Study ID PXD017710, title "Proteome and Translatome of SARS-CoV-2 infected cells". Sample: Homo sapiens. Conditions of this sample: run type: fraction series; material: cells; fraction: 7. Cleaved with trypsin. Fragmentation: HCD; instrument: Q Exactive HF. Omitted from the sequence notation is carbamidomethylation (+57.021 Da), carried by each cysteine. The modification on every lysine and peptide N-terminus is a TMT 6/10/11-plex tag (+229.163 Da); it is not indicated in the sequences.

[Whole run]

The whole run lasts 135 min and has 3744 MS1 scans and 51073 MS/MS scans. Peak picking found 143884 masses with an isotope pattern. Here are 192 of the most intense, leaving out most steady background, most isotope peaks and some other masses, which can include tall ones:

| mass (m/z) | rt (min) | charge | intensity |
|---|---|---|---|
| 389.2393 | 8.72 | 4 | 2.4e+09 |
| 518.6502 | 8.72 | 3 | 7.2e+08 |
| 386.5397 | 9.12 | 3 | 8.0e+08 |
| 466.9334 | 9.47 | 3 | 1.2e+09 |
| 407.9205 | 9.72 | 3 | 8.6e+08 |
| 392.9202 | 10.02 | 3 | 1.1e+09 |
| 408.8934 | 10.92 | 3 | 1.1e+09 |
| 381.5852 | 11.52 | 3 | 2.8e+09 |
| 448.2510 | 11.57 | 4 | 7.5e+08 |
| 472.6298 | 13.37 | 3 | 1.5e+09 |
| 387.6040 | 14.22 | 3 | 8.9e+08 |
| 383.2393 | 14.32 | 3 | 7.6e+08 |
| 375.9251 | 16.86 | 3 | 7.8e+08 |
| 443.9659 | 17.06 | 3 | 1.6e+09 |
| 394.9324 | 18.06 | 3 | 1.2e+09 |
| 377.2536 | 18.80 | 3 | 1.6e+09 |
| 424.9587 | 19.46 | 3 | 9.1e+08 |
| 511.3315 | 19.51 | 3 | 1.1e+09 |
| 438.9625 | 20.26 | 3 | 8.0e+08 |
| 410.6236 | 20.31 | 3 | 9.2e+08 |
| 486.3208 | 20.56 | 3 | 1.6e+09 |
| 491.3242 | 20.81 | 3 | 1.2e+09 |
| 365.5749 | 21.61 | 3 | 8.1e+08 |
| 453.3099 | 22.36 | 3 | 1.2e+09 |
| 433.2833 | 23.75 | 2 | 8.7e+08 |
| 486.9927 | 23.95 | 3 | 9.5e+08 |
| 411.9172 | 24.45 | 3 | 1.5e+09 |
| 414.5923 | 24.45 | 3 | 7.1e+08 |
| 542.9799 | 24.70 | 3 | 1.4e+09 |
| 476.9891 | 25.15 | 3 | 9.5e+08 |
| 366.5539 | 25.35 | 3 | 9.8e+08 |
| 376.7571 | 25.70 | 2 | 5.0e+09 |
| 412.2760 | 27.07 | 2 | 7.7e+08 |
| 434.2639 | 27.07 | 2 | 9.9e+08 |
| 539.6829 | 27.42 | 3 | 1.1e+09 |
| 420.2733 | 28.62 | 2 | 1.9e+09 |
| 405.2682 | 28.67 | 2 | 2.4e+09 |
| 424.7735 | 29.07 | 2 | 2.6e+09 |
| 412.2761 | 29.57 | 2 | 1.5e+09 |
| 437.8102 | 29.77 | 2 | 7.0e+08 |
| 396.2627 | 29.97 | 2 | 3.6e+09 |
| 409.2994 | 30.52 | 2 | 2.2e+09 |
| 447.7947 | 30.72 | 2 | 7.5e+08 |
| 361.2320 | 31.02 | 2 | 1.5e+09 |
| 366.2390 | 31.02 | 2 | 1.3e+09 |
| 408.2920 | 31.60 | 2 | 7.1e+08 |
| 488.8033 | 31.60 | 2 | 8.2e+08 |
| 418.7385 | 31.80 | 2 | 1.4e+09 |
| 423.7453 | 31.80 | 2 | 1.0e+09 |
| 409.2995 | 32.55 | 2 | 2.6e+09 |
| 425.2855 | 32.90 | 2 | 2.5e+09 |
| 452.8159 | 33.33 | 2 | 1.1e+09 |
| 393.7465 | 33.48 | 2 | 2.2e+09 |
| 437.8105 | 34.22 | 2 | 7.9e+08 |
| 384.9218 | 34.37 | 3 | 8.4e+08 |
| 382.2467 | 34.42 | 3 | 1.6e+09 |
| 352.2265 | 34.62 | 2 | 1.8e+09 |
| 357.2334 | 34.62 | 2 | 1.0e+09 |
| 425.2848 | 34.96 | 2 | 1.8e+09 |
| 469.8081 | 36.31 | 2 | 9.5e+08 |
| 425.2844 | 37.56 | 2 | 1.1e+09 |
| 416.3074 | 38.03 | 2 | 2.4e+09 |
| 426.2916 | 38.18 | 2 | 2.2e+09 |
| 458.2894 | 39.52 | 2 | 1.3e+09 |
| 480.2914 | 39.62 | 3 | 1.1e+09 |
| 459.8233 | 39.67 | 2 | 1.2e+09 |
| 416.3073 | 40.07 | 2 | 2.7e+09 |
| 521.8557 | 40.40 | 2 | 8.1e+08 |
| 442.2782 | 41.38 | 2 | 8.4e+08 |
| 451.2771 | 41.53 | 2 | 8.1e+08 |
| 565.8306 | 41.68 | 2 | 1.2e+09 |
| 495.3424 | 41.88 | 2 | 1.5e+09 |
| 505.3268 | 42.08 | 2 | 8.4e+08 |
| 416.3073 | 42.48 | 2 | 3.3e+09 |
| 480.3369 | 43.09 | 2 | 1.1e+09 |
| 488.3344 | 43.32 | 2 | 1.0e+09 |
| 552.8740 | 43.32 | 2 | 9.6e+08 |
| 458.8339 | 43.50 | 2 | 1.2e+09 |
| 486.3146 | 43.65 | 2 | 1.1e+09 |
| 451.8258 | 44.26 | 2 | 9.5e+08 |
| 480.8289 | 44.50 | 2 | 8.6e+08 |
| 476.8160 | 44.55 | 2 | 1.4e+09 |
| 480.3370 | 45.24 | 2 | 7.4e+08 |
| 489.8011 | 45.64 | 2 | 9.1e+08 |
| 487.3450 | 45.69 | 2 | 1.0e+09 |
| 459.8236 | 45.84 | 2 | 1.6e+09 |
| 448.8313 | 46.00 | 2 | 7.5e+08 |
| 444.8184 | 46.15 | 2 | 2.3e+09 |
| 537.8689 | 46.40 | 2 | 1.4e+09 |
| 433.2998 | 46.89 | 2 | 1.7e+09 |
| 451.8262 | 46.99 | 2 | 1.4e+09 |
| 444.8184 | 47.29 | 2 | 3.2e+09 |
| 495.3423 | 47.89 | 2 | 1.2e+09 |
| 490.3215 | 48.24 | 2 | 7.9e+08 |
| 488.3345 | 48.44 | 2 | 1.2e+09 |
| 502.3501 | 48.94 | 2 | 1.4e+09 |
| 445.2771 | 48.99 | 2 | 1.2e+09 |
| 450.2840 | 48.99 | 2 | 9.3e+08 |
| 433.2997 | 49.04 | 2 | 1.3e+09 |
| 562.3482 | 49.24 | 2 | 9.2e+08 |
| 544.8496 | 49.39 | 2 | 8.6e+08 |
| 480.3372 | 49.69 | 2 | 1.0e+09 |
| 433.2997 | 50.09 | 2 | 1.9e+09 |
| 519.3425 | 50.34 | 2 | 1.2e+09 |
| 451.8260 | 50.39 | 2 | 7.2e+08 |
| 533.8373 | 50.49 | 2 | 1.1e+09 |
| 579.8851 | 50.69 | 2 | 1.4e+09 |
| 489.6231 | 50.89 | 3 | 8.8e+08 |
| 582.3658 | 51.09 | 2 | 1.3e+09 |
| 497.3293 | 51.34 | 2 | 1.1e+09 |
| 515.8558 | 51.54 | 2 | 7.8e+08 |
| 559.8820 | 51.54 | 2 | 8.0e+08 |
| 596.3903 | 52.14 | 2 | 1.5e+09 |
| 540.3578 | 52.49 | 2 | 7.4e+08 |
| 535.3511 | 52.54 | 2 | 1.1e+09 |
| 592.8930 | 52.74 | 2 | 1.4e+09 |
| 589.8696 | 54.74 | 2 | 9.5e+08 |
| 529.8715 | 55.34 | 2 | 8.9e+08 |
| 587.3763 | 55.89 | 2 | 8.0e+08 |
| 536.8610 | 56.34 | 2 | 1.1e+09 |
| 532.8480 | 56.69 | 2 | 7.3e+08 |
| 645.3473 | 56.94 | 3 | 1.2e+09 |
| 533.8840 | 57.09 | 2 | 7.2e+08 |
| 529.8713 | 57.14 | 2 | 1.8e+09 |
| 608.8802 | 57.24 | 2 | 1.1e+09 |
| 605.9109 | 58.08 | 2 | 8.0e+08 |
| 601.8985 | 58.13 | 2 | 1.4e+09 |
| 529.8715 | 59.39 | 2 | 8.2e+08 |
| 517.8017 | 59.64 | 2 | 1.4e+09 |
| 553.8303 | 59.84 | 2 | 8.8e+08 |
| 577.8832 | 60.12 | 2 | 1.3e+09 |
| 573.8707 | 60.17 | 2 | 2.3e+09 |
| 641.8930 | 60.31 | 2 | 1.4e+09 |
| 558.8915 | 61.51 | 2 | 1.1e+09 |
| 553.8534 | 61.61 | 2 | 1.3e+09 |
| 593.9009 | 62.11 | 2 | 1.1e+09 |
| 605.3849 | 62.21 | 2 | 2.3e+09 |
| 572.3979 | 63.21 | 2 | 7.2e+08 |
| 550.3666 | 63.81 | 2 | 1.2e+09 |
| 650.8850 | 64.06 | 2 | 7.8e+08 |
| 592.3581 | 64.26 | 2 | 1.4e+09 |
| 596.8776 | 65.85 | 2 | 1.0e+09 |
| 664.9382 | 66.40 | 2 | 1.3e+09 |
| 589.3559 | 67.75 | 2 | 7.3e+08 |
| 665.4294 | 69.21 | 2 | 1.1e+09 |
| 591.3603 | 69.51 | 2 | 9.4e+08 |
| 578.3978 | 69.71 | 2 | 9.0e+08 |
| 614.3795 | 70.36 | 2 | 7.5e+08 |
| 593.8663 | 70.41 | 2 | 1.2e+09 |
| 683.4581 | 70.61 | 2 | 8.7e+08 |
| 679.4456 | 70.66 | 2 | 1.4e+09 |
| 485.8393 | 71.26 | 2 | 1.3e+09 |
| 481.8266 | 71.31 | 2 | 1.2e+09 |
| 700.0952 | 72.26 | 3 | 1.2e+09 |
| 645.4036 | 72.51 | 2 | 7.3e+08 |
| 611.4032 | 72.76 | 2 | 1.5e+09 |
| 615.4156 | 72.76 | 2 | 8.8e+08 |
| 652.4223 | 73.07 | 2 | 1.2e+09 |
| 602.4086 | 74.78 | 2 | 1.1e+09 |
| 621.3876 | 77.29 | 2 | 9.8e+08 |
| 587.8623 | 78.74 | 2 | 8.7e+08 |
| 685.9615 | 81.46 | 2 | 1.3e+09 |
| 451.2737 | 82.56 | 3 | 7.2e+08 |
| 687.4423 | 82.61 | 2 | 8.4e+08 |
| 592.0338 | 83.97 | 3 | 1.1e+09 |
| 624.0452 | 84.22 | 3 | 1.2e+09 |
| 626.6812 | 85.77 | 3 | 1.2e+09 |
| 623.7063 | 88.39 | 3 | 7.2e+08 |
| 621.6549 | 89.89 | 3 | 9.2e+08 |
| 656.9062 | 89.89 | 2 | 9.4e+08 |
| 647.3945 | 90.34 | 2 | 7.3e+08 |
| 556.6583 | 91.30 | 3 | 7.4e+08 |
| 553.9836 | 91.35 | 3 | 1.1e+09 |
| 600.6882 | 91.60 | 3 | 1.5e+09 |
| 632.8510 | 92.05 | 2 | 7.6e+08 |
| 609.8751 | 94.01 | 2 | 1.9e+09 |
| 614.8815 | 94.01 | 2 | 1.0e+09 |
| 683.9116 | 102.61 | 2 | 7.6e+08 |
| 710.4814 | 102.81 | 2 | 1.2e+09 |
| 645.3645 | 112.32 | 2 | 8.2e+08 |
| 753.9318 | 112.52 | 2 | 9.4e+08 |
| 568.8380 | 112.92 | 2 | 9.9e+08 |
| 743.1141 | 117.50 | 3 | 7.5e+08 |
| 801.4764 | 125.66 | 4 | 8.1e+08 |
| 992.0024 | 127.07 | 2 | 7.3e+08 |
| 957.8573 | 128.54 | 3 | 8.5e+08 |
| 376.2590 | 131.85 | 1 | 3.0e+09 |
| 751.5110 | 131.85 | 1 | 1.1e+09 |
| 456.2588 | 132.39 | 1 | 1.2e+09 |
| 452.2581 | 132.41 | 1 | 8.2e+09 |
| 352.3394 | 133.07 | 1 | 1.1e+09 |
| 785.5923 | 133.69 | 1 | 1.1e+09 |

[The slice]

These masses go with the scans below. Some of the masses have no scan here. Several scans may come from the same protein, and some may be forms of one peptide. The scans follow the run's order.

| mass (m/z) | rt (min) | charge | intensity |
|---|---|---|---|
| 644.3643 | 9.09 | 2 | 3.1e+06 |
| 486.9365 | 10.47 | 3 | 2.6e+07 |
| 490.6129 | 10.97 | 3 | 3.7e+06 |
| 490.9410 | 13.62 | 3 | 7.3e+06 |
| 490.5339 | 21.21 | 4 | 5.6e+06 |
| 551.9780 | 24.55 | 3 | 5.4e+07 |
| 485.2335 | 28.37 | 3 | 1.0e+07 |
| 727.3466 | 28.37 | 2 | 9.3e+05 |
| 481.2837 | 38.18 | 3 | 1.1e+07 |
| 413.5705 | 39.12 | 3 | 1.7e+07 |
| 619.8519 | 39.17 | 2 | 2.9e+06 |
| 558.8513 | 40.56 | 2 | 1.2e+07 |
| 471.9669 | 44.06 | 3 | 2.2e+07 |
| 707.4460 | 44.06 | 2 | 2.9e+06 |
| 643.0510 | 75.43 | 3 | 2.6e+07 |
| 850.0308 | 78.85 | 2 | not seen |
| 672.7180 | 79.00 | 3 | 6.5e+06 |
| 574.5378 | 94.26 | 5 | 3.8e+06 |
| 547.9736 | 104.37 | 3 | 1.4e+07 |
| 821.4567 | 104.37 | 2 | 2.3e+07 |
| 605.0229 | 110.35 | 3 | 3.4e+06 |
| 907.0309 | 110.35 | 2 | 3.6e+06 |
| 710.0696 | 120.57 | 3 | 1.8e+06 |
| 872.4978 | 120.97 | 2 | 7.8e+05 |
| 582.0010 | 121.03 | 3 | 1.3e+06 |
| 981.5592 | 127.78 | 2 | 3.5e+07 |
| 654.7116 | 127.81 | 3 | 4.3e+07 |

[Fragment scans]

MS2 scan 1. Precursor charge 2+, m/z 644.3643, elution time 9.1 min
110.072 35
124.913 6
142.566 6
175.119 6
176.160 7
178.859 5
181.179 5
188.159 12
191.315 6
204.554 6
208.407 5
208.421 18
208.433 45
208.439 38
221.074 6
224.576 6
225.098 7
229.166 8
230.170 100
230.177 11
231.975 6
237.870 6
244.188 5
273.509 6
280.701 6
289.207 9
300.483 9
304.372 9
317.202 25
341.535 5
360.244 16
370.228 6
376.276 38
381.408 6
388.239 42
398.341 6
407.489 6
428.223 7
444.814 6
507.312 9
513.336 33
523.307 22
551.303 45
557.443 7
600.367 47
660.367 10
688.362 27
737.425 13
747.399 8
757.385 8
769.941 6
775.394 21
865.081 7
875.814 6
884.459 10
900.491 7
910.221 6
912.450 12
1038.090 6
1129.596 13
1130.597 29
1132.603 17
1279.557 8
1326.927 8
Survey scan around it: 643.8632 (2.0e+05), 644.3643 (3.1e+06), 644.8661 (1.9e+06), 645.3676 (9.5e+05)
Suggested sequence: SAYHSHK (firm)
Assignments:
m/z 110.072: Imm-H
m/z 225.098: int HS
m/z 230.170: whole tag
m/z 289.207: a1
m/z 317.202: b1
m/z 360.244: a2
m/z 370.228: b2-H2O
m/z 376.276: y1
m/z 388.239: b2
m/z 513.336: y2
m/z 523.307: a3
m/z 551.303: b3
m/z 600.367: y3
m/z 660.367: a4
m/z 688.362: b4
m/z 737.425: y4
m/z 747.399: a5
m/z 757.385: b5-H2O
m/z 775.394: b5
m/z 884.459: a6
m/z 900.491: y5
m/z 912.450: b6

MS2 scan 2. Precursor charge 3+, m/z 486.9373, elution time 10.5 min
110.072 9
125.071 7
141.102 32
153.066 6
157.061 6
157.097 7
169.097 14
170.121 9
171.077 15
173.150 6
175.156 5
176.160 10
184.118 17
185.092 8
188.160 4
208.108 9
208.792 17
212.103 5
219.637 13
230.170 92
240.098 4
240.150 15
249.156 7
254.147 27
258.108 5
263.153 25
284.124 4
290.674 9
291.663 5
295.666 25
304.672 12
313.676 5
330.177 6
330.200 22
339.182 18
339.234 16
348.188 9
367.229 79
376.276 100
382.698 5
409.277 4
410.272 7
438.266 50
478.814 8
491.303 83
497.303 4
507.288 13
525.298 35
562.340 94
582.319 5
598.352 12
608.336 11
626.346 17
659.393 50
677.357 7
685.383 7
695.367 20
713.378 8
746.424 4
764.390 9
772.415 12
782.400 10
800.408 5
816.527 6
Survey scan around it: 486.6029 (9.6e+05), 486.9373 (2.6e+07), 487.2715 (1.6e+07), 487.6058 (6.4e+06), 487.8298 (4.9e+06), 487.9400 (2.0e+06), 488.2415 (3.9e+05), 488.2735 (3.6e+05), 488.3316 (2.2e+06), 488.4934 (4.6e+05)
Suggested sequence: HASTSSPADK (firm)
Assignments:
m/z 110.072: Imm-H
m/z 141.102: int PA-CO
m/z 157.097: int SP-CO
m/z 169.097: int PA
m/z 184.118: b1++
m/z 185.092: int SP
m/z 219.637: b2++
m/z 230.170: whole tag
m/z 254.147: b3-H2O++
m/z 263.153: b3++
m/z 284.124: int PAD
m/z 304.672: b4-H2O++
m/z 313.676: b4++
m/z 330.200: y4++
m/z 339.234: a1
m/z 348.188: b5-H2O++
m/z 367.229: b1
m/z 376.276: y1
m/z 410.272: a2
m/z 438.266: b2
m/z 491.303: y2
m/z 497.303: a3
m/z 507.288: b3-H2O
m/z 525.298: b3
m/z 562.340: y3
m/z 598.352: a4
m/z 608.336: b4-H2O
m/z 626.346: b4
m/z 659.393: y4
m/z 685.383: a5
m/z 695.367: b5-H2O
m/z 713.378: b5
m/z 746.424: y5
m/z 772.415: a6
m/z 782.400: b6-H2O
m/z 800.408: b6

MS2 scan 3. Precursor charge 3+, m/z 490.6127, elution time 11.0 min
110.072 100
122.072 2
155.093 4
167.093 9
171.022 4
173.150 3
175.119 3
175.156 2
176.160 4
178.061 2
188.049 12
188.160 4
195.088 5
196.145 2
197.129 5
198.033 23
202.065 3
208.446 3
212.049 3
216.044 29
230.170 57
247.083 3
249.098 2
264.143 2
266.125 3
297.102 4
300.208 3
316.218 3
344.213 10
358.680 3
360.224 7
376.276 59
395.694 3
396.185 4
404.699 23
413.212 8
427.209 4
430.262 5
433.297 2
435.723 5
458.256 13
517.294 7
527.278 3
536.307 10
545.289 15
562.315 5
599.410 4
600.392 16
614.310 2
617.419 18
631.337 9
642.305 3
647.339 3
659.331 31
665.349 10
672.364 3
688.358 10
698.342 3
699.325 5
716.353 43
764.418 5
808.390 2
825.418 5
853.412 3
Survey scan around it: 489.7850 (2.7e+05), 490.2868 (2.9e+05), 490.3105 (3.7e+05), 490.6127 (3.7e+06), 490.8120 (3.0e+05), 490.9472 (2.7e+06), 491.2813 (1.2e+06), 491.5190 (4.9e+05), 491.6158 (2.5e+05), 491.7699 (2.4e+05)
Suggested sequence: NNSNGHQLK (firm)
Assignments:
m/z 110.072: Imm-H
m/z 167.093: int GH-CO
m/z 195.088: int GH
m/z 230.170: whole tag
m/z 266.125: int HQ
m/z 316.218: a1
m/z 344.213: b1
m/z 376.276: y1
m/z 427.209: b6++
m/z 430.262: a2
m/z 458.256: b2
m/z 517.294: a3
m/z 527.278: b3-H2O
m/z 545.289: b3
m/z 599.410: y3-H2O
m/z 600.392: y3-NH3
m/z 617.419: y3
m/z 631.337: a4
m/z 642.305: b4-NH3
m/z 659.331: b4
m/z 688.358: a5
m/z 698.342: b5-H2O
m/z 699.325: b5-NH3
m/z 716.353: b5
m/z 825.418: a6
m/z 853.412: b6

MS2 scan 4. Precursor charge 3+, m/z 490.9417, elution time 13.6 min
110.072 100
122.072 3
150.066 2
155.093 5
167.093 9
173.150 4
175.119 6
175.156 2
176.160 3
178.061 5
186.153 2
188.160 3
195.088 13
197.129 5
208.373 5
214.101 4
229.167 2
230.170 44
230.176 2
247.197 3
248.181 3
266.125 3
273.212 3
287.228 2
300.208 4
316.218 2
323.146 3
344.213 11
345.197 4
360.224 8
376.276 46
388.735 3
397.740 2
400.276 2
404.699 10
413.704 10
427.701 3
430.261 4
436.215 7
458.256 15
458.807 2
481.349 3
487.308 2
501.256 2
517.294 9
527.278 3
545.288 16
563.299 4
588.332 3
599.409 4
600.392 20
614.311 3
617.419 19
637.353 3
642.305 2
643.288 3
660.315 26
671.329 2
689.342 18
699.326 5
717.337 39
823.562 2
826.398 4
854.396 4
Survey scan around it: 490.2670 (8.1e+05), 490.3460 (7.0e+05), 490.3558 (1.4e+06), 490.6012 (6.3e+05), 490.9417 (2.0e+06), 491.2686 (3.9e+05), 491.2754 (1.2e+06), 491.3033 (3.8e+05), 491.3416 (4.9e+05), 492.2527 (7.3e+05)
Against scan 3, the neutral mass is about 0.99 Da heavier. The peaks in common include scan 3's b1, b2, b3, y1 and y3. Moved by the same mass, divided by the ion's charge: scan 3's b4 to 660.315, b5 to 717.337, b6 to 854.396, b6++ to 427.701.
Suggested sequence: NNSN(deam)GHQLK (firm)
Assignments:
m/z 110.072: Imm-H
m/z 167.093: int GH-CO
m/z 195.088: int GH
m/z 230.170: whole tag
m/z 266.125: int HQ
m/z 316.218: a1
m/z 323.146: int GHQ
m/z 344.213: b1
m/z 376.276: y1
m/z 397.740: y5-NH3++
m/z 427.701: b6++
m/z 430.261: a2
m/z 458.256: b2
m/z 517.294: a3
m/z 527.278: b3-H2O
m/z 545.288: b3
m/z 599.409: y3-H2O
m/z 600.392: y3-NH3
m/z 617.419: y3
m/z 642.305: b4-H2O
m/z 643.288: b4-NH3
m/z 660.315: b4
m/z 689.342: a5
m/z 699.326: b5-H2O
m/z 717.337: b5
m/z 826.398: a6
m/z 854.396: b6

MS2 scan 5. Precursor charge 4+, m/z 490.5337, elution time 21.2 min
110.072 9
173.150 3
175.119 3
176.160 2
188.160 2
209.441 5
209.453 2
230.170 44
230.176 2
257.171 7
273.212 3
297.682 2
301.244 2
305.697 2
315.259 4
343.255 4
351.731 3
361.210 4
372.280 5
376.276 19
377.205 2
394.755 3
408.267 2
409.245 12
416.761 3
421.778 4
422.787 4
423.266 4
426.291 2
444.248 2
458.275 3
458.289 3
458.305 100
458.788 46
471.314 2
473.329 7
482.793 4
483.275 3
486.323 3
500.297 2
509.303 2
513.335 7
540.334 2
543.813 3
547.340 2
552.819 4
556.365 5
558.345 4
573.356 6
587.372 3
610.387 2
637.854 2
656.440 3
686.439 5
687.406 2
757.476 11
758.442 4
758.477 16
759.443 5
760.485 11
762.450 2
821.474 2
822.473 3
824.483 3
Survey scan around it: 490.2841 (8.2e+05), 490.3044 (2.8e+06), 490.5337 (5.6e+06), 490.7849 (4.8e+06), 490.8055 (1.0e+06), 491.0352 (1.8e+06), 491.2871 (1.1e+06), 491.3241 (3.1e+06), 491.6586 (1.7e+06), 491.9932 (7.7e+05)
Suggested sequence: KDDVTSSTGPHK (firm)
Assignments:
m/z 110.072: Imm-H
m/z 230.170: whole tag
m/z 257.171: y2++
m/z 305.697: y3++
m/z 351.731: b2++
m/z 376.276: y1
m/z 409.245: b3++
m/z 500.297: b5-H2O++
m/z 509.303: b5++
m/z 513.335: y2
m/z 543.813: b6-H2O++
m/z 552.819: b6++
m/z 610.387: y3
m/z 637.854: b8-H2O++

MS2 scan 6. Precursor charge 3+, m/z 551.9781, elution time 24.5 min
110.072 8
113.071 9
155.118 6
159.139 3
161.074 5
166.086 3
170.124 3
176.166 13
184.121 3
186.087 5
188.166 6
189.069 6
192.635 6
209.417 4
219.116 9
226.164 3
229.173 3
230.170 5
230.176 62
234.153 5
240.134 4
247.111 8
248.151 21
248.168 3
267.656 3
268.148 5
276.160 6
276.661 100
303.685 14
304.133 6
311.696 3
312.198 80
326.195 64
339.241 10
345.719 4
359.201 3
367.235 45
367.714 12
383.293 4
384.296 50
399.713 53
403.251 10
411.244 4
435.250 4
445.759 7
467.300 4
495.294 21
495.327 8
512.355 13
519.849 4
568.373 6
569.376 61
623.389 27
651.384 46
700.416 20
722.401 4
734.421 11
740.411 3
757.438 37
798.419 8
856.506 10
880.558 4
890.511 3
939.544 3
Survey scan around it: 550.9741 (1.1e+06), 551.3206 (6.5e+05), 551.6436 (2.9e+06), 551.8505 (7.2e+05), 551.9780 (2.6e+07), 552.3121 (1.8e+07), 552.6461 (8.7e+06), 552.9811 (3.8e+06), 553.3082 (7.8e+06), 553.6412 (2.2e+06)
Suggested sequence: no peptide assigned

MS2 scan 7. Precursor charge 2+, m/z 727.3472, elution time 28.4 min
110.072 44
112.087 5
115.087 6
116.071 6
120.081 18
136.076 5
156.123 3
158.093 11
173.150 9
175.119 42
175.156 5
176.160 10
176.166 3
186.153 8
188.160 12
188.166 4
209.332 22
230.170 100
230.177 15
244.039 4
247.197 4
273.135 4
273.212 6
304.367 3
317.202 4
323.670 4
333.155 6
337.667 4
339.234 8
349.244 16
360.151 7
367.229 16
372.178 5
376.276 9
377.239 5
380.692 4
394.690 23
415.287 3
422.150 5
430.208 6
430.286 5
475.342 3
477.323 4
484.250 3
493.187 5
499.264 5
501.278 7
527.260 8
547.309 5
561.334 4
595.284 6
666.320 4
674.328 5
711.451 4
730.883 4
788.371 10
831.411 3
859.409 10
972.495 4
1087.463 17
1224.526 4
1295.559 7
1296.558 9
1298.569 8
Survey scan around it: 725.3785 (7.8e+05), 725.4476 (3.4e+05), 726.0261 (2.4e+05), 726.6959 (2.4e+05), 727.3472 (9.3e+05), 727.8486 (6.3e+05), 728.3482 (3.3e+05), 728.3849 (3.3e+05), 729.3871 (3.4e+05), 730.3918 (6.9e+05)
Suggested sequence: HCFNAFASDR (firm)
Assignments:
m/z 110.072: Imm-H
m/z 112.087: Imm-R-NH3
m/z 120.081: Imm-F
m/z 158.093: y1-NH3
m/z 175.119: y1
m/z 230.170: whole tag
m/z 333.155: int FNA
m/z 339.234: a1
m/z 360.151: y3-NH3
m/z 367.229: b1
m/z 422.150: int CFN
m/z 430.208: b5++
m/z 493.187: int CFNA
m/z 499.264: a2
m/z 527.260: b2
m/z 595.284: y5
m/z 666.320: y6
m/z 674.328: b3
m/z 788.371: b4
m/z 831.411: a5
m/z 859.409: b5
m/z 1087.463: y9

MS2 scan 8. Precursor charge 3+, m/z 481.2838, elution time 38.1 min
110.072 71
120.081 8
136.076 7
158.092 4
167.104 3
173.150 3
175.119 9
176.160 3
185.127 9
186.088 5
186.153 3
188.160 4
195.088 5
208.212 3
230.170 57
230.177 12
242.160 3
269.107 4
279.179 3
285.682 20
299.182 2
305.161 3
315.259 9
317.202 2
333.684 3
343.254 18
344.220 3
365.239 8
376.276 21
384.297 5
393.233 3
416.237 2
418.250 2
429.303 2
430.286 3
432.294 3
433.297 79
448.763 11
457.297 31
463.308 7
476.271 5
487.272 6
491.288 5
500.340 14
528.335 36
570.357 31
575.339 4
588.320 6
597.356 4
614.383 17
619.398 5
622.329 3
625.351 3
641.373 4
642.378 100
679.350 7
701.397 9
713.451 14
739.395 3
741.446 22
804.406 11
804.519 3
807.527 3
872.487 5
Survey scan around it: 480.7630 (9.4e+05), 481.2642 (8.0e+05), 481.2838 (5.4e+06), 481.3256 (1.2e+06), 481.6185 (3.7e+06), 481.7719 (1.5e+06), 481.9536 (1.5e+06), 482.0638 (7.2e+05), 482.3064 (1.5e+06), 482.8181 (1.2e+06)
Suggested sequence: LNANVMHGK (firm)
Assignments:
m/z 110.072: Imm-H
m/z 158.092: int NA-CO
m/z 186.088: int NA
m/z 195.088: int HG
m/z 230.170: whole tag
m/z 269.107: int MH
m/z 285.682: y3++
m/z 315.259: a1
m/z 343.254: b1
m/z 376.276: y1
m/z 429.303: a2
m/z 433.297: y2
m/z 457.297: b2
m/z 500.340: a3
m/z 528.335: b3
m/z 570.357: y3
m/z 614.383: a4
m/z 625.351: b4-NH3
m/z 642.378: b4
m/z 701.397: y4
m/z 713.451: a5
m/z 741.446: b5
m/z 872.487: b6

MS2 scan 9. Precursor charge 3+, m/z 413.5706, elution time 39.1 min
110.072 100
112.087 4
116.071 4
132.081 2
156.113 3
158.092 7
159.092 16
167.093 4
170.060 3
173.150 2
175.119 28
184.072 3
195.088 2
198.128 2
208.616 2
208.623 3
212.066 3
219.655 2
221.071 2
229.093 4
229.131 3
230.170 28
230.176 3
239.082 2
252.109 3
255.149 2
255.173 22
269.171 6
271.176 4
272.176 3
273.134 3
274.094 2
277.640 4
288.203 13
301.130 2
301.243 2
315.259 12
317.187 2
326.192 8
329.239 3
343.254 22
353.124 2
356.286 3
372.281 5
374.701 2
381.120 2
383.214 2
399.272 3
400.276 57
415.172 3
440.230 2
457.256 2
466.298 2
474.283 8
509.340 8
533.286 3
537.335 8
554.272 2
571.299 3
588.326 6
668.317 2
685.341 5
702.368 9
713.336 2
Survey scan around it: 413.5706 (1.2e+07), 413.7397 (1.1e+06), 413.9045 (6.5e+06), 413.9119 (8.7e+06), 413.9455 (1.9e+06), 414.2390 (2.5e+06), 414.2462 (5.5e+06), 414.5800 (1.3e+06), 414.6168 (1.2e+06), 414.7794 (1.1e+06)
Suggested sequence: LGHNNWLR (firm)
Assignments:
m/z 110.072: Imm-H
m/z 112.087: Imm-R-NH3
m/z 158.092: y1-NH3
m/z 159.092: Imm-W
m/z 167.093: int GH-CO
m/z 175.119: y1
m/z 195.088: int GH
m/z 229.093: int NN
m/z 229.131: y3-NH3++
m/z 230.170: whole tag
m/z 252.109: int HN
m/z 269.171: b3++
m/z 271.176: y2-NH3
m/z 273.134: int NW-CO
m/z 288.203: y2
m/z 301.130: int NW
m/z 315.259: a1
m/z 317.187: b4-H2O++
m/z 326.192: b4++
m/z 343.254: b1
m/z 372.281: a2
m/z 374.701: b5-NH3++
m/z 383.214: b5++
m/z 400.276: b2
m/z 415.172: int NNW
m/z 457.256: y3-NH3
m/z 474.283: y3
m/z 509.340: a3
m/z 537.335: b3
m/z 571.299: y4-NH3
m/z 588.326: y4
m/z 685.341: y5-NH3
m/z 702.368: y5

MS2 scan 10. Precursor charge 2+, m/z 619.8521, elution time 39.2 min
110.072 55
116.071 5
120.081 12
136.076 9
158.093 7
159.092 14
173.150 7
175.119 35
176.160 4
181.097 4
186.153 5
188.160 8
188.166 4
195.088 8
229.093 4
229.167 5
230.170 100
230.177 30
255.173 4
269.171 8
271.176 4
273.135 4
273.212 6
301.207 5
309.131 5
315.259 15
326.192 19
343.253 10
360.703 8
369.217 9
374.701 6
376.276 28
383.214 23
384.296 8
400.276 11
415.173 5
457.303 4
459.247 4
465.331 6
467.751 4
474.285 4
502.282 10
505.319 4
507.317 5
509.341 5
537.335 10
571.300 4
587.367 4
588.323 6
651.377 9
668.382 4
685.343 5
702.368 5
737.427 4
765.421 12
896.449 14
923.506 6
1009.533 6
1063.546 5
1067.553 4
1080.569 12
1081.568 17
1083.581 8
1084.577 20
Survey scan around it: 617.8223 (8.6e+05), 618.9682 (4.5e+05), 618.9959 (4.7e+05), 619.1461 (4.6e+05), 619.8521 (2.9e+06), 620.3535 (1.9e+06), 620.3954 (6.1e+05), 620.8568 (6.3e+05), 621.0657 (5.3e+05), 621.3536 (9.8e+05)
Same neutral mass as scan 9, in a different charge state and at about the same time. The peaks in common include that scan's b2, b3, b4++, b5++, y1, y3, y4 and y5.
Suggested sequence: LGHNNWLR (firm)
Assignments:
m/z 110.072: Imm-H
m/z 158.093: y1-NH3
m/z 159.092: Imm-W
m/z 175.119: y1
m/z 230.170: whole tag
m/z 271.176: y2-NH3
m/z 309.131: int GHN
m/z 315.259: a1
m/z 326.192: b4++
m/z 343.253: b1
m/z 374.701: b5-NH3++
m/z 383.214: b5++
m/z 400.276: b2
m/z 415.173: int NNW
m/z 474.285: y3
m/z 509.341: a3
m/z 537.335: b3
m/z 571.300: y4-NH3
m/z 588.323: y4
m/z 651.377: b4
m/z 685.343: y5-NH3
m/z 702.368: y5
m/z 737.427: a5
m/z 765.421: b5
m/z 896.449: y7

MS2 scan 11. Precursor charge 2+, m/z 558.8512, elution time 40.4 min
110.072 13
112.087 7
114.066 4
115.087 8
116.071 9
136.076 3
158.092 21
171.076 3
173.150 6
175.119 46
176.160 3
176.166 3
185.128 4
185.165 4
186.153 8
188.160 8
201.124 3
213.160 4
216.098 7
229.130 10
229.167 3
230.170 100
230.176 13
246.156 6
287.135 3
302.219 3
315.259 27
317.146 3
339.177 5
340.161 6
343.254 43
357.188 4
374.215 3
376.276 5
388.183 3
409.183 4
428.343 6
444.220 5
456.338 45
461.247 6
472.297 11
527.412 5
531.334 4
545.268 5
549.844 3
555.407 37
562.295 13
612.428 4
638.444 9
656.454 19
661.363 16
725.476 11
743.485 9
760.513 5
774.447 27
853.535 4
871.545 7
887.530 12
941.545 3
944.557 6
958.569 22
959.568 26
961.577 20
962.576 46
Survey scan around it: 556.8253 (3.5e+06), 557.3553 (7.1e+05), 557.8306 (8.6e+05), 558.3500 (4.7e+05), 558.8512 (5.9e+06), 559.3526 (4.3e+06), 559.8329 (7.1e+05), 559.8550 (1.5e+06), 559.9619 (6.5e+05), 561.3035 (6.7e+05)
Suggested sequence: LLVTSQAR (firm)
Assignments:
m/z 112.087: Imm-R-NH3
m/z 158.092: y1-NH3
m/z 175.119: y1
m/z 185.165: int LV-CO
m/z 201.124: int VT
m/z 213.160: int LV
m/z 216.098: int SQ
m/z 229.130: y2-NH3
m/z 230.170: whole tag
m/z 246.156: y2
m/z 287.135: int SQA
m/z 315.259: a1
m/z 317.146: int TSQ
m/z 343.254: b1
m/z 357.188: y3-NH3
m/z 374.215: y3
m/z 388.183: int TSQA
m/z 428.343: a2
m/z 444.220: y4-NH3
m/z 456.338: b2
m/z 461.247: y4
m/z 527.412: a3
m/z 545.268: y5-NH3
m/z 549.844: prec-H2O++
m/z 555.407: b3
m/z 562.295: y5
m/z 638.444: b4-H2O
m/z 656.454: b4
m/z 661.363: y6
m/z 725.476: b5-H2O
m/z 743.485: b5
m/z 774.447: y7
m/z 853.535: b6-H2O
m/z 871.545: b6

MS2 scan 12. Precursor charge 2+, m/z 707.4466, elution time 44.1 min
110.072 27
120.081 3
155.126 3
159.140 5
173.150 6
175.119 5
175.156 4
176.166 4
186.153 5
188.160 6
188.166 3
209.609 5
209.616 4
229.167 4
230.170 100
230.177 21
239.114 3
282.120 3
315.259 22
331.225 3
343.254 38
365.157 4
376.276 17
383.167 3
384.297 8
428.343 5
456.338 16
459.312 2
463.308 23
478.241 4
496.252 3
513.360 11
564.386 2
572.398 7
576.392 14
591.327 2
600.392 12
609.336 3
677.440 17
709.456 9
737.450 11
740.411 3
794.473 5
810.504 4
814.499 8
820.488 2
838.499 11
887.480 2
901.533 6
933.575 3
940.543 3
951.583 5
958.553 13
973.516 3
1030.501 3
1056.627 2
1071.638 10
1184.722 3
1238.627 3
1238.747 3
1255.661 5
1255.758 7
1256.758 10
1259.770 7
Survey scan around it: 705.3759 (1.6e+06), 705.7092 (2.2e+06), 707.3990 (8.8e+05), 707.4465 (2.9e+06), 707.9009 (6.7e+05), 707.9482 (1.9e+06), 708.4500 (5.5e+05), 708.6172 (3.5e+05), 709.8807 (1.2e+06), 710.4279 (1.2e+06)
Suggested sequence: LIGSHTISK (firm)
Assignments:
m/z 110.072: Imm-H
m/z 230.170: whole tag
m/z 239.114: int HT
m/z 282.120: int GSH
m/z 315.259: a1
m/z 343.254: b1
m/z 376.276: y1
m/z 383.167: int GSHT
m/z 428.343: a2
m/z 456.338: b2
m/z 463.308: y2
m/z 513.360: b3
m/z 572.398: a4
m/z 576.392: y3
m/z 600.392: b4
m/z 677.440: y4
m/z 709.456: a5
m/z 737.450: b5
m/z 810.504: a6
m/z 814.499: y5
m/z 820.488: b6-H2O
m/z 838.499: b6
m/z 901.533: y6
m/z 933.575: b7-H2O
m/z 940.543: y7-H2O
m/z 951.583: b7
m/z 958.553: y7
m/z 1071.638: y8

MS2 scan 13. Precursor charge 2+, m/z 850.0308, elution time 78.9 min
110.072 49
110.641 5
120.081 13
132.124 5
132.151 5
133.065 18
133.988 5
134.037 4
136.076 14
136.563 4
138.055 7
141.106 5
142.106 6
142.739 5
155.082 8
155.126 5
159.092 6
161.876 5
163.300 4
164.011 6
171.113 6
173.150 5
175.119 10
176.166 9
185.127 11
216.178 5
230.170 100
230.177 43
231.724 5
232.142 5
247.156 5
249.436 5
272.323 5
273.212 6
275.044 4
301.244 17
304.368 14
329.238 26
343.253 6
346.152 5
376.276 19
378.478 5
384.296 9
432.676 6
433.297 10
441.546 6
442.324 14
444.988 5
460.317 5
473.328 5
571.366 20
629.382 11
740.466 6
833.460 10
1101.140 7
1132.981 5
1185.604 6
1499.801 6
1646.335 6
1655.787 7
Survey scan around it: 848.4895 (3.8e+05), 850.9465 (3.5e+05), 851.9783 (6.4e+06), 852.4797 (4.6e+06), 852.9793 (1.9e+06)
Suggested sequence: not identified

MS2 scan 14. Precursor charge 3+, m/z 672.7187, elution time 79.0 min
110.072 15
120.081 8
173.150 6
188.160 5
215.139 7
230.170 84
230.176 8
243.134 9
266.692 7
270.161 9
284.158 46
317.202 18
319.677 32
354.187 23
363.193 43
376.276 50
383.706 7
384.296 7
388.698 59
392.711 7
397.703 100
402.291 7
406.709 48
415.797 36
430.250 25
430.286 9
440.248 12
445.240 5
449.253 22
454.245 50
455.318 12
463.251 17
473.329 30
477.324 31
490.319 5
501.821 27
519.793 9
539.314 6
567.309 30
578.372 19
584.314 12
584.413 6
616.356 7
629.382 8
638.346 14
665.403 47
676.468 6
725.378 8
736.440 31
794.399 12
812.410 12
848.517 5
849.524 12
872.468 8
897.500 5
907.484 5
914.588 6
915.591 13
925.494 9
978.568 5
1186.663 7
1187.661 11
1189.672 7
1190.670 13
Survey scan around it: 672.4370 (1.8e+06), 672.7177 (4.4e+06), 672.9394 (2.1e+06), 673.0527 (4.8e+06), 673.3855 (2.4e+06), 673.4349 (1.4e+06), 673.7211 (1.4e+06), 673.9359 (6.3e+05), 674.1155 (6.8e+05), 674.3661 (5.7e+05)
Suggested sequence: AEHASSLLELASTTK (firm)
Assignments:
m/z 110.072: Imm-H
m/z 215.139: int LE-CO
m/z 230.170: whole tag
m/z 243.134: int LE
m/z 284.158: b3++
m/z 319.677: b4++
m/z 354.187: b5-H2O++
m/z 363.193: b5++
m/z 376.276: y1
m/z 397.703: b6-H2O++
m/z 406.709: b6++
m/z 430.250: b2
m/z 454.245: b7-H2O++
m/z 463.251: b7++
m/z 477.324: y2
m/z 519.793: b8++
m/z 539.314: a3
m/z 567.309: b3
m/z 578.372: y3
m/z 584.314: b9++
m/z 638.346: b4
m/z 665.403: y4
m/z 725.378: b5
m/z 736.440: y5
m/z 794.399: b6-H2O
m/z 812.410: b6
m/z 849.524: y6
m/z 897.500: a7
m/z 907.484: b7-H2O
m/z 925.494: b7
m/z 978.568: y7

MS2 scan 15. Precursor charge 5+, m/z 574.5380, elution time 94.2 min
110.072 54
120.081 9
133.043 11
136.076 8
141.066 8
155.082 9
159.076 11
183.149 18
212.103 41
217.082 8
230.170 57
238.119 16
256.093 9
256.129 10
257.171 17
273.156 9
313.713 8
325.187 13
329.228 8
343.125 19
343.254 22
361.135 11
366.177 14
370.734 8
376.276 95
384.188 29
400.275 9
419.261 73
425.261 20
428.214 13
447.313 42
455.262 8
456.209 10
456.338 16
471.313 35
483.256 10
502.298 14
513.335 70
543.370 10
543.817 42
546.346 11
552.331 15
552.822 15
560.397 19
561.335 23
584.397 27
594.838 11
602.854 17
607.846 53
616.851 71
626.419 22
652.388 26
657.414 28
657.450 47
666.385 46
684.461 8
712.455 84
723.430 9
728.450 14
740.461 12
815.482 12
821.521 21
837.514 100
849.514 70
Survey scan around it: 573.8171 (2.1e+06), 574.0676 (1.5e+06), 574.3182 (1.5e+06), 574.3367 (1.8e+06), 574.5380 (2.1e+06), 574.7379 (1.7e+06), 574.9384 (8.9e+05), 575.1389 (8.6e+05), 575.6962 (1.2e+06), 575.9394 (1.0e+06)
Suggested sequence: GLAIQHPGTQVLIGTDSIPNLHK isolated at M+1 (firm)
Assignments:
m/z 110.072: Imm-H
m/z 141.066: int GT-H2O
m/z 155.082: int PG
m/z 159.076: int GT
m/z 212.103: int PN
m/z 217.082: int TD
m/z 230.170: whole tag
m/z 238.119: int PGT-H2O
m/z 256.129: int PGT
m/z 257.171: y2++
m/z 313.713: y3++
m/z 325.187: int IPN
m/z 361.135: int GTDS
m/z 370.734: y4++
m/z 376.276: y1
m/z 384.188: int PGTQ
m/z 400.275: b2
m/z 419.261: y5++
m/z 425.261: b6++
m/z 471.313: b3
m/z 483.256: int PGTQV
m/z 502.298: b8++
m/z 513.335: y2
m/z 543.817: b9-H2O++
m/z 552.822: b9++
m/z 584.397: b4
m/z 607.846: b10-H2O++
m/z 616.851: b10++
m/z 626.419: y3
m/z 666.385: b11++
m/z 684.461: a5
m/z 712.455: b5
m/z 723.430: y4-NH3
m/z 740.461: y4
m/z 821.521: a6
m/z 837.514: y5
m/z 849.514: b6

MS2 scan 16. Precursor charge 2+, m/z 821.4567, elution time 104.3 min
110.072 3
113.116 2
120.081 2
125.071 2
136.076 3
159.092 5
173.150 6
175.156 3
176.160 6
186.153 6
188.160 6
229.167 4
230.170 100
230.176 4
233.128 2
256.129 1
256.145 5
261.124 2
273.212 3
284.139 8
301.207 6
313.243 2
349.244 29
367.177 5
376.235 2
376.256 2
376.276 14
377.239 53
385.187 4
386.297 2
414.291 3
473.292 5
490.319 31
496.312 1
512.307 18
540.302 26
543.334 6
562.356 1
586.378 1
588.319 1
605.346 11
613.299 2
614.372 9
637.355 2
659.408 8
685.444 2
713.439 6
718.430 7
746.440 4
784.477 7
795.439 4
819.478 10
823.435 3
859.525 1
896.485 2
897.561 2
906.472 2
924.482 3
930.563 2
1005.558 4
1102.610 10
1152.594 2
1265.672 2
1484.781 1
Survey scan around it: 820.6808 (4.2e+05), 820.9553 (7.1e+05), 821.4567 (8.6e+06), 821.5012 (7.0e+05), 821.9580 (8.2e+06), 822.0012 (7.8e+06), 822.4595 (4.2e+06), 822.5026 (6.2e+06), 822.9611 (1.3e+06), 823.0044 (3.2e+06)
Suggested sequence: FYPWTIDNK (firm)
Assignments:
m/z 120.081: Imm-F
m/z 136.076: Imm-Y
m/z 159.092: Imm-W
m/z 230.170: whole tag
m/z 233.128: int YP-CO
m/z 256.145: int PW-CO
m/z 261.124: int YP
m/z 284.139: int PW
m/z 349.244: a1
m/z 367.177: int PWT-H2O
m/z 376.276: y1
m/z 377.239: b1
m/z 385.187: int PWT
m/z 473.292: y2-NH3
m/z 490.319: y2
m/z 512.307: a2
m/z 540.302: b2
m/z 588.319: y3-NH3
m/z 605.346: y3
m/z 613.299: int PWTID
m/z 637.355: b3
m/z 718.430: y4
m/z 795.439: a4
m/z 819.478: y5
m/z 823.435: b4
m/z 896.485: a5
m/z 906.472: b5-H2O
m/z 924.482: b5
m/z 1005.558: y6
m/z 1102.610: y7
m/z 1152.594: b7
m/z 1265.672: y8
Probable co-eluting peptide: AIEAVAISPWK/2 at m/z 822.00, with b2 414.291, b3 543.334, y2 562.356, b4 614.372, y3 659.408, b5 713.439, y4 746.440, b6 784.477, y5 859.525, b7 897.561, y6 930.563

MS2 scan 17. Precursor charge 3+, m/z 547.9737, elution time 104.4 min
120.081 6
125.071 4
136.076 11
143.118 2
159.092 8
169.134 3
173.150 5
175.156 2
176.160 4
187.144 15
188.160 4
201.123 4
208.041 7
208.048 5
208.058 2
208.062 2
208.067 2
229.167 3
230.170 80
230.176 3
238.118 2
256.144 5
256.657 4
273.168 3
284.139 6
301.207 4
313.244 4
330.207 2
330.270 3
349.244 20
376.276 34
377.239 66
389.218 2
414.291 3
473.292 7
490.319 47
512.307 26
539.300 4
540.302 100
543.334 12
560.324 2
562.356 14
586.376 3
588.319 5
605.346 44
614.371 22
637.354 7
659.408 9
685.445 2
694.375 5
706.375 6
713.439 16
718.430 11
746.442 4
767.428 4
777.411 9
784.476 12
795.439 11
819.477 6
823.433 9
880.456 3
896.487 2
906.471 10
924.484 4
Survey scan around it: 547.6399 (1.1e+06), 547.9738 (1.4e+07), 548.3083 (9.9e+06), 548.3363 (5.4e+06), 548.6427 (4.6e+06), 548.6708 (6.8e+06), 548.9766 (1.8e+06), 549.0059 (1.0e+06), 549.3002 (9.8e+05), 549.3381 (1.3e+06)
The same neutral mass as scan 16, at another charge and at about the same time. Shared peaks include that scan's b3, b4, b5, y1, y2, y3, y4 and y5.
Suggested sequence: FYPWTIDNK (firm)
Assignments:
m/z 120.081: Imm-F
m/z 136.076: Imm-Y
m/z 159.092: Imm-W
m/z 230.170: whole tag
m/z 256.144: int PW-CO
m/z 284.139: int PW
m/z 349.244: a1
m/z 376.276: y1
m/z 377.239: b1
m/z 473.292: y2-NH3
m/z 490.319: y2
m/z 512.307: a2
m/z 540.302: b2
m/z 588.319: y3-NH3
m/z 605.346: y3
m/z 637.354: b3
m/z 718.430: y4
m/z 795.439: a4
m/z 819.477: y5
m/z 823.433: b4
m/z 896.487: a5
m/z 906.471: b5-H2O
m/z 924.484: b5
Probable co-eluting peptide: AIEAVAISPWK/3 at m/z 548.34, with b2 414.291, b3 543.334, y2 562.356, b4 614.371, y3 659.408, b5 713.439, y4 746.442, b6 784.476

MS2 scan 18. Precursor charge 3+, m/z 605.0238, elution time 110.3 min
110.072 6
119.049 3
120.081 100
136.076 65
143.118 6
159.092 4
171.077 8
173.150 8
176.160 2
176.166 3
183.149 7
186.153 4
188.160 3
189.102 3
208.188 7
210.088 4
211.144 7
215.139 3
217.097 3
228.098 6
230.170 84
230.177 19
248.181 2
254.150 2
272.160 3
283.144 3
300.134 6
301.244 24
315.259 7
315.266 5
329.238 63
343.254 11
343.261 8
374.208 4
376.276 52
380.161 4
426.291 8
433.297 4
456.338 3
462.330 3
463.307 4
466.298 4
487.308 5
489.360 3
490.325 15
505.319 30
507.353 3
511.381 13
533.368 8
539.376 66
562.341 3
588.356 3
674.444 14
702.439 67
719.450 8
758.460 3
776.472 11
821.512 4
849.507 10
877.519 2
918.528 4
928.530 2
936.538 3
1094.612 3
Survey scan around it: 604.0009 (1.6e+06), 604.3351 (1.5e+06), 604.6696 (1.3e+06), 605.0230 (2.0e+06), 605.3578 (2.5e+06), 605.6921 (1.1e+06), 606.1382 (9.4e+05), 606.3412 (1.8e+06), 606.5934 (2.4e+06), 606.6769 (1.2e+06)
Suggested sequence: VPIYFSTGLTEK (firm)
Assignments:
m/z 120.081: Imm-F
m/z 136.076: Imm-Y
m/z 183.149: int PI-CO
m/z 211.144: int PI
m/z 215.139: int LT
m/z 230.170: whole tag
m/z 254.150: int TGL-H2O
m/z 272.160: int TGL
m/z 301.244: a1
m/z 329.238: b1
m/z 374.208: int PIY
m/z 376.276: y1
m/z 426.291: b2
m/z 487.308: y2-H2O
m/z 505.319: y2
m/z 511.381: a3
m/z 539.376: b3
m/z 588.356: y3-H2O
m/z 674.444: a4
m/z 702.439: b4
m/z 719.450: y4
m/z 758.460: y5-H2O
m/z 776.472: y5
m/z 821.512: a5
m/z 849.507: b5
m/z 877.519: y6
m/z 918.528: b6-H2O
m/z 936.538: b6
m/z 1094.612: b8

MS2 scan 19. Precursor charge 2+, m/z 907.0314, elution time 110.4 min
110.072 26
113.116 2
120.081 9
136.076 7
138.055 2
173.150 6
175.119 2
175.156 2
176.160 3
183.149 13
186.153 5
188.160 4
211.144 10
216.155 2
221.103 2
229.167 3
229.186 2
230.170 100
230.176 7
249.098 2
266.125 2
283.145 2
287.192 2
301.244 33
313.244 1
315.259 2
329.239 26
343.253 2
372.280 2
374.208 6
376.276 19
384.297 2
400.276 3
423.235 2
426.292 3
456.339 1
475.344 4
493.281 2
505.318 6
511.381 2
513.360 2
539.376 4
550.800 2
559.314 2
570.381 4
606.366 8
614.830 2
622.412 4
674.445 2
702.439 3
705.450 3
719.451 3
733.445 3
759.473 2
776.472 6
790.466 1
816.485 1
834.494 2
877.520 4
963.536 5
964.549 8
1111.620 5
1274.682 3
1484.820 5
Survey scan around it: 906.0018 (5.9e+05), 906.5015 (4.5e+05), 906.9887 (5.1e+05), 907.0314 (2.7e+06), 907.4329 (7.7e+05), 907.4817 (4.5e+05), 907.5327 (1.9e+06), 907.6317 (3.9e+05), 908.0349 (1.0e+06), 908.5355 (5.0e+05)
The same neutral mass as scan 18, at another charge and at about the same time. Shared peaks include that scan's b2, b3, b4, y1, y2, y4, y5 and y6.
Suggested sequence: VPIYFSTGLTEK (firm)
Assignments:
m/z 120.081: Imm-F
m/z 136.076: Imm-Y
m/z 230.170: whole tag
m/z 301.244: a1
m/z 329.239: b1
m/z 374.208: int PIY
m/z 376.276: y1
m/z 426.292: b2
m/z 505.318: y2
m/z 511.381: a3
m/z 539.376: b3
m/z 606.366: y3
m/z 674.445: a4
m/z 702.439: b4
m/z 719.451: y4
m/z 776.472: y5
m/z 877.520: y6
m/z 964.549: y7
m/z 1111.620: y8
m/z 1274.682: y9
m/z 1484.820: y11

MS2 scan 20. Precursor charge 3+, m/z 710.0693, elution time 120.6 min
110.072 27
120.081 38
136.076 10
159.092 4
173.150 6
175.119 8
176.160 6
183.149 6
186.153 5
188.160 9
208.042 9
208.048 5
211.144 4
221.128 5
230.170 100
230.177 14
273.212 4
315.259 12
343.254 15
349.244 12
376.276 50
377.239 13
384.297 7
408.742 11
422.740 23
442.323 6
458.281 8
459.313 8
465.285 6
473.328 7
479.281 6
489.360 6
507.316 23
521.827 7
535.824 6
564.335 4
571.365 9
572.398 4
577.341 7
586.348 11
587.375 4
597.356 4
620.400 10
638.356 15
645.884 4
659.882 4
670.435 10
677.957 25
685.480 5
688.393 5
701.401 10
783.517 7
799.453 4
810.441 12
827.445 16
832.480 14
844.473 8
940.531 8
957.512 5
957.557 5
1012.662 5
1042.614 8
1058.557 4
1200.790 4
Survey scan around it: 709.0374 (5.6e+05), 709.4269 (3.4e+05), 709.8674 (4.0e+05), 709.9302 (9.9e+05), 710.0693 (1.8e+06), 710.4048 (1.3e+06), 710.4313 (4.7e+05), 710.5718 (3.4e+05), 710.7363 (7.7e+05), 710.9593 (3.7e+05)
Suggested sequence: LDRTEIITFTAMMK (firm)
Assignments:
m/z 120.081: Imm-F
m/z 230.170: whole tag
m/z 315.259: a1
m/z 343.254: b1
m/z 376.276: y1
m/z 422.740: b5++
m/z 458.281: b2
m/z 479.281: b6++
m/z 507.316: y2
m/z 535.824: b7++
m/z 577.341: b8-H2O++
m/z 586.348: b8++
m/z 597.356: b3-NH3
m/z 638.356: y3
m/z 659.882: b9++
m/z 701.401: b10-H2O++
m/z 810.441: y5
m/z 827.445: b5-NH3
m/z 844.473: b5
m/z 940.531: b6-NH3
m/z 957.512: y6
m/z 957.557: b6
m/z 1058.557: y7

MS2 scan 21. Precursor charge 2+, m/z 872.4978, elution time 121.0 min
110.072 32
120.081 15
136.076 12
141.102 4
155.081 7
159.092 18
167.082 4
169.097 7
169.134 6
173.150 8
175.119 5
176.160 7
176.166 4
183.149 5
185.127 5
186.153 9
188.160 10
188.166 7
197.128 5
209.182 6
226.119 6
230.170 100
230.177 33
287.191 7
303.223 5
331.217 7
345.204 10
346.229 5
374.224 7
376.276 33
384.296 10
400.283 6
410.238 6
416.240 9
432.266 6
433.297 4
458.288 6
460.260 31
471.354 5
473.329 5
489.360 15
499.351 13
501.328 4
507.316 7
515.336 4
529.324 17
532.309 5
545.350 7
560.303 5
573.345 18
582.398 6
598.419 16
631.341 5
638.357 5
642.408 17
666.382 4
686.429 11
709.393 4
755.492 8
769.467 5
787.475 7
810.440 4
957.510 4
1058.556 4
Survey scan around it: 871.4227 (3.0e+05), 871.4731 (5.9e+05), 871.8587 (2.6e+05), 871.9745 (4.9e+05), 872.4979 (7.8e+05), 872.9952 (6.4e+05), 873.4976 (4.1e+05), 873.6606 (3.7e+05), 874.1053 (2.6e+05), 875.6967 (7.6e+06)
Compared with scan 20, the neutral mass is about 384.21 Da lighter. Shared peaks include that scan's y1, y2, y3, y5, y6 and y7. Moved by the same mass: scan 20's b5 to 460.260 (b2 here), b6 to 573.345 (b3 here).
Suggested sequence: TEIITFTAMMK (firm)
Assignments:
m/z 120.081: Imm-F
m/z 230.170: whole tag
m/z 303.223: a1
m/z 331.217: b1
m/z 376.276: y1
m/z 432.266: a2
m/z 460.260: b2
m/z 507.316: y2
m/z 545.350: a3
m/z 573.345: b3
m/z 638.357: y3
m/z 686.429: b4
m/z 709.393: y4
m/z 769.467: b5-H2O
m/z 787.475: b5
m/z 810.440: y5
m/z 957.510: y6
m/z 1058.556: y7

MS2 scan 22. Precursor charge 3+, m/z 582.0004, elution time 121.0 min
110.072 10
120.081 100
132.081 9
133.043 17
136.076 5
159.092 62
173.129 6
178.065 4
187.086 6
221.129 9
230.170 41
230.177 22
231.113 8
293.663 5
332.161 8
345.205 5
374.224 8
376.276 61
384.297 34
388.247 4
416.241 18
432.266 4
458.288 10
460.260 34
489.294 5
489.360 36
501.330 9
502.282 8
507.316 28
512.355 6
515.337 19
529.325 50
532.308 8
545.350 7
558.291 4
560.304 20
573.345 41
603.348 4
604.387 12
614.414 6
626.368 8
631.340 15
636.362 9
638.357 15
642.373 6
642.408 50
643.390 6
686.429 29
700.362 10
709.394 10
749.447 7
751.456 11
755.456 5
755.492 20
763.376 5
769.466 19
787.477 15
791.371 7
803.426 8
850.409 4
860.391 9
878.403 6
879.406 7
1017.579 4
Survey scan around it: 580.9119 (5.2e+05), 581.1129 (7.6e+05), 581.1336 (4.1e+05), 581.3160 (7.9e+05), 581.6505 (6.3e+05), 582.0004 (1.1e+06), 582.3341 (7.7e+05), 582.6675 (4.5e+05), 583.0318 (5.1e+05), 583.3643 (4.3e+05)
The same neutral mass as scan 21, at another charge and at about the same time. Recurring here: scan 21's b2, b3, b4, b5, y1, y2, y3 and y4.
Suggested sequence: TEIITFTAMMK (firm)
Assignments:
m/z 120.081: Imm-F
m/z 230.170: whole tag
m/z 376.276: y1
m/z 432.266: a2
m/z 460.260: b2
m/z 507.316: y2
m/z 545.350: a3
m/z 573.345: b3
m/z 638.357: y3
m/z 686.429: b4
m/z 709.394: y4
m/z 769.466: b5-H2O
m/z 787.477: b5
m/z 1017.579: b7-H2O

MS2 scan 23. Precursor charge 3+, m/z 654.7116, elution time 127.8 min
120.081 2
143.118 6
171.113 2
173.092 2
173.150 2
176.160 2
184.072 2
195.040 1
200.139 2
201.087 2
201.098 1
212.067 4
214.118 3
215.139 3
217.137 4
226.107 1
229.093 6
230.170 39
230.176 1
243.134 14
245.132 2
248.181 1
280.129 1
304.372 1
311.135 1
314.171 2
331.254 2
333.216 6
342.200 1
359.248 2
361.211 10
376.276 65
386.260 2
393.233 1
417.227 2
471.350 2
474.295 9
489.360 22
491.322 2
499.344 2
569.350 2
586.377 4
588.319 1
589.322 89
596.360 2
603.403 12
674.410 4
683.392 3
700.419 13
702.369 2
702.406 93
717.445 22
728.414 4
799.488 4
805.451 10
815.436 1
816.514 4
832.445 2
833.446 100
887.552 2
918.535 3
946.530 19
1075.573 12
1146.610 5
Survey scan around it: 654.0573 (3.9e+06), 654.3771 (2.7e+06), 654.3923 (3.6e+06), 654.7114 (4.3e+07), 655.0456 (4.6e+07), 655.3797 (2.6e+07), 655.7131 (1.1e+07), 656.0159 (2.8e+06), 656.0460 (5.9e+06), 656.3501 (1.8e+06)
Suggested sequence: MLDLMLEAVNNIK (firm)
Assignments:
m/z 143.118: int AV-CO
m/z 171.113: int AV
m/z 173.092: int EA-CO
m/z 201.087: int EA
m/z 201.098: int NN-CO
m/z 214.118: int VN
m/z 215.139: int LE-CO
m/z 217.137: int LM-CO
m/z 229.093: int NN
m/z 230.170: whole tag
m/z 243.134: int LE
m/z 245.132: int LM
m/z 314.171: int LEA
m/z 333.216: a1
m/z 342.200: int LDL
m/z 359.248: y1-NH3
m/z 361.211: b1
m/z 376.276: y1
m/z 471.350: y2-H2O
m/z 474.295: b2
m/z 489.360: y2
m/z 586.377: y3-NH3
m/z 589.322: b3
m/z 603.403: y3
m/z 674.410: a4
m/z 700.419: y4-NH3
m/z 702.406: b4
m/z 717.445: y4
m/z 799.488: y5-NH3
m/z 805.451: a5
m/z 815.436: b5-H2O
m/z 816.514: y5
m/z 833.446: b5
m/z 887.552: y6
m/z 918.535: a6
m/z 946.530: b6
m/z 1075.573: b7
m/z 1146.610: b8

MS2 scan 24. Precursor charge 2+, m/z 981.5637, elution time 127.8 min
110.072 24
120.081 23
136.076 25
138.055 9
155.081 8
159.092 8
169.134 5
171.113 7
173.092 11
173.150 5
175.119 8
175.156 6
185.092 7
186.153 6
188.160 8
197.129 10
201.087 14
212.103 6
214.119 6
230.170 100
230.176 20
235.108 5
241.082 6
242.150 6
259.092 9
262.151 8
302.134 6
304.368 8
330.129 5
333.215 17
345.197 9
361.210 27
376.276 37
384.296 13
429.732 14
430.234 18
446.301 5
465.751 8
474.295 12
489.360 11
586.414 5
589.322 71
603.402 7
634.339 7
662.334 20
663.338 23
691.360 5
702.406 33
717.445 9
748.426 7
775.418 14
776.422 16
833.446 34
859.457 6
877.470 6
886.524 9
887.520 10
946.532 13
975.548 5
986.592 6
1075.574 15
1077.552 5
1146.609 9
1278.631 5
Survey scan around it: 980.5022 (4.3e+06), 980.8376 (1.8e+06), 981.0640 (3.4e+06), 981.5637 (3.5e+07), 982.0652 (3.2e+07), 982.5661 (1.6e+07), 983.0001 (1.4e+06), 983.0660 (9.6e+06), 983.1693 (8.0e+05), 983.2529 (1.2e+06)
Same neutral mass as scan 23, at another charge and at about the same time. Shared peaks include scan 23's b5, b6, b7, b8, y1, y2, y3 and y4.
Suggested sequence: MLDLMLEAVNNIK (firm)
Assignments:
m/z 230.170: whole tag
m/z 333.215: a1
m/z 361.210: b1
m/z 376.276: y1
m/z 446.301: a2
m/z 474.295: b2
m/z 489.360: y2
m/z 589.322: b3
m/z 603.402: y3
m/z 702.406: b4
m/z 717.445: y4
m/z 833.446: b5
m/z 946.532: b6
m/z 1075.574: b7
m/z 1146.609: b8

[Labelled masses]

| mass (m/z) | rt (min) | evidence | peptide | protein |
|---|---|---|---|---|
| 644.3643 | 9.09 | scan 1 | SAYHSHK | UBR4 |
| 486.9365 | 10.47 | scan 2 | HASTSSPADK | UBR4 |
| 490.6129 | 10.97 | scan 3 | NNSNGHQLK | UBR4 |
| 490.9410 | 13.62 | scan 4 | NNSN(deam)GHQLK | UBR4 |
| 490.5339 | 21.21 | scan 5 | KDDVTSSTGPHK | FKBP15 |
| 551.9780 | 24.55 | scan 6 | unlabelled | - |
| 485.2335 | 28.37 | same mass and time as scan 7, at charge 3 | HCFNAFASDR | GALNT3 (or a close relative) |
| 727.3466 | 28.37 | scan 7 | HCFNAFASDR | GALNT3 (or a close relative) |
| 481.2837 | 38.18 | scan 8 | LNANVMHGK | UBR4 |
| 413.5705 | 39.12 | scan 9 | LGHNNWLR | UBR4 |
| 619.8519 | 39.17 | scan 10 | LGHNNWLR | UBR4 |
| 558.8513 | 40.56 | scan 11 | LLVTSQAR | UBR4 |
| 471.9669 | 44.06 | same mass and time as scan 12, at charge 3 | LIGSHTISK | UBR4 |
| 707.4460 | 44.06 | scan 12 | LIGSHTISK | UBR4 |
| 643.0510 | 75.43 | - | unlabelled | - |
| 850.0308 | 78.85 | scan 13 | unlabelled | - |
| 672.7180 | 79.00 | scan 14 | AEHASSLLELASTTK | UBR4 |
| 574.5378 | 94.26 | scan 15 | GLAIQHPGTQVLIGTDSIPNLHK isolated at M+1 | UBR4 |
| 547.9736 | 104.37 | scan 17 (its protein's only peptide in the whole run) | FYPWTIDNK | AAGAB (rests on one peptide) |
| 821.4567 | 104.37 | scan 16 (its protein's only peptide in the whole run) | FYPWTIDNK | AAGAB (rests on one peptide) |
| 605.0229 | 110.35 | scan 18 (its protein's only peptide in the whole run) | VPIYFSTGLTEK | INTS11 (rests on one peptide) |
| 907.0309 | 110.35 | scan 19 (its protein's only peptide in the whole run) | VPIYFSTGLTEK | INTS11 (rests on one peptide) |
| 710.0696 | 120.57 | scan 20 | LDRTEIITFTAMMK | UBR4 |
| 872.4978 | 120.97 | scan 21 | TEIITFTAMMK | UBR4 |
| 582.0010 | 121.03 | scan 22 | TEIITFTAMMK | UBR4 |
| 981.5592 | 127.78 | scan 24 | MLDLMLEAVNNIK | GALNT3 |
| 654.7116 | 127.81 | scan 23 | MLDLMLEAVNNIK | GALNT3 |

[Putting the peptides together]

- Scans 1, 2, 3, 4, 8, 9, 10, 11, 12, 14, 15, 20, 21 and 22: 11 peptides of E3 ubiquitin-protein ligase UBR4 (UBR4, Q5T4S7). These scans cover residues 143-156, 1065-1079, 1580-1588, 1758-1767, 2537-2543, 3565-3573, 4123-4130, 4671-4679, 4728-4750 and 5062-5069 of its 5183 residues.
- Scans 7, 23 and 24: 2 peptides of Polypeptide N-acetylgalactosaminyltransferase 3 (GALNT3, Q14435). These scans cover residues 62-74 and 148-157 of its 633 residues. 1 of the peptides could also come from a close relative.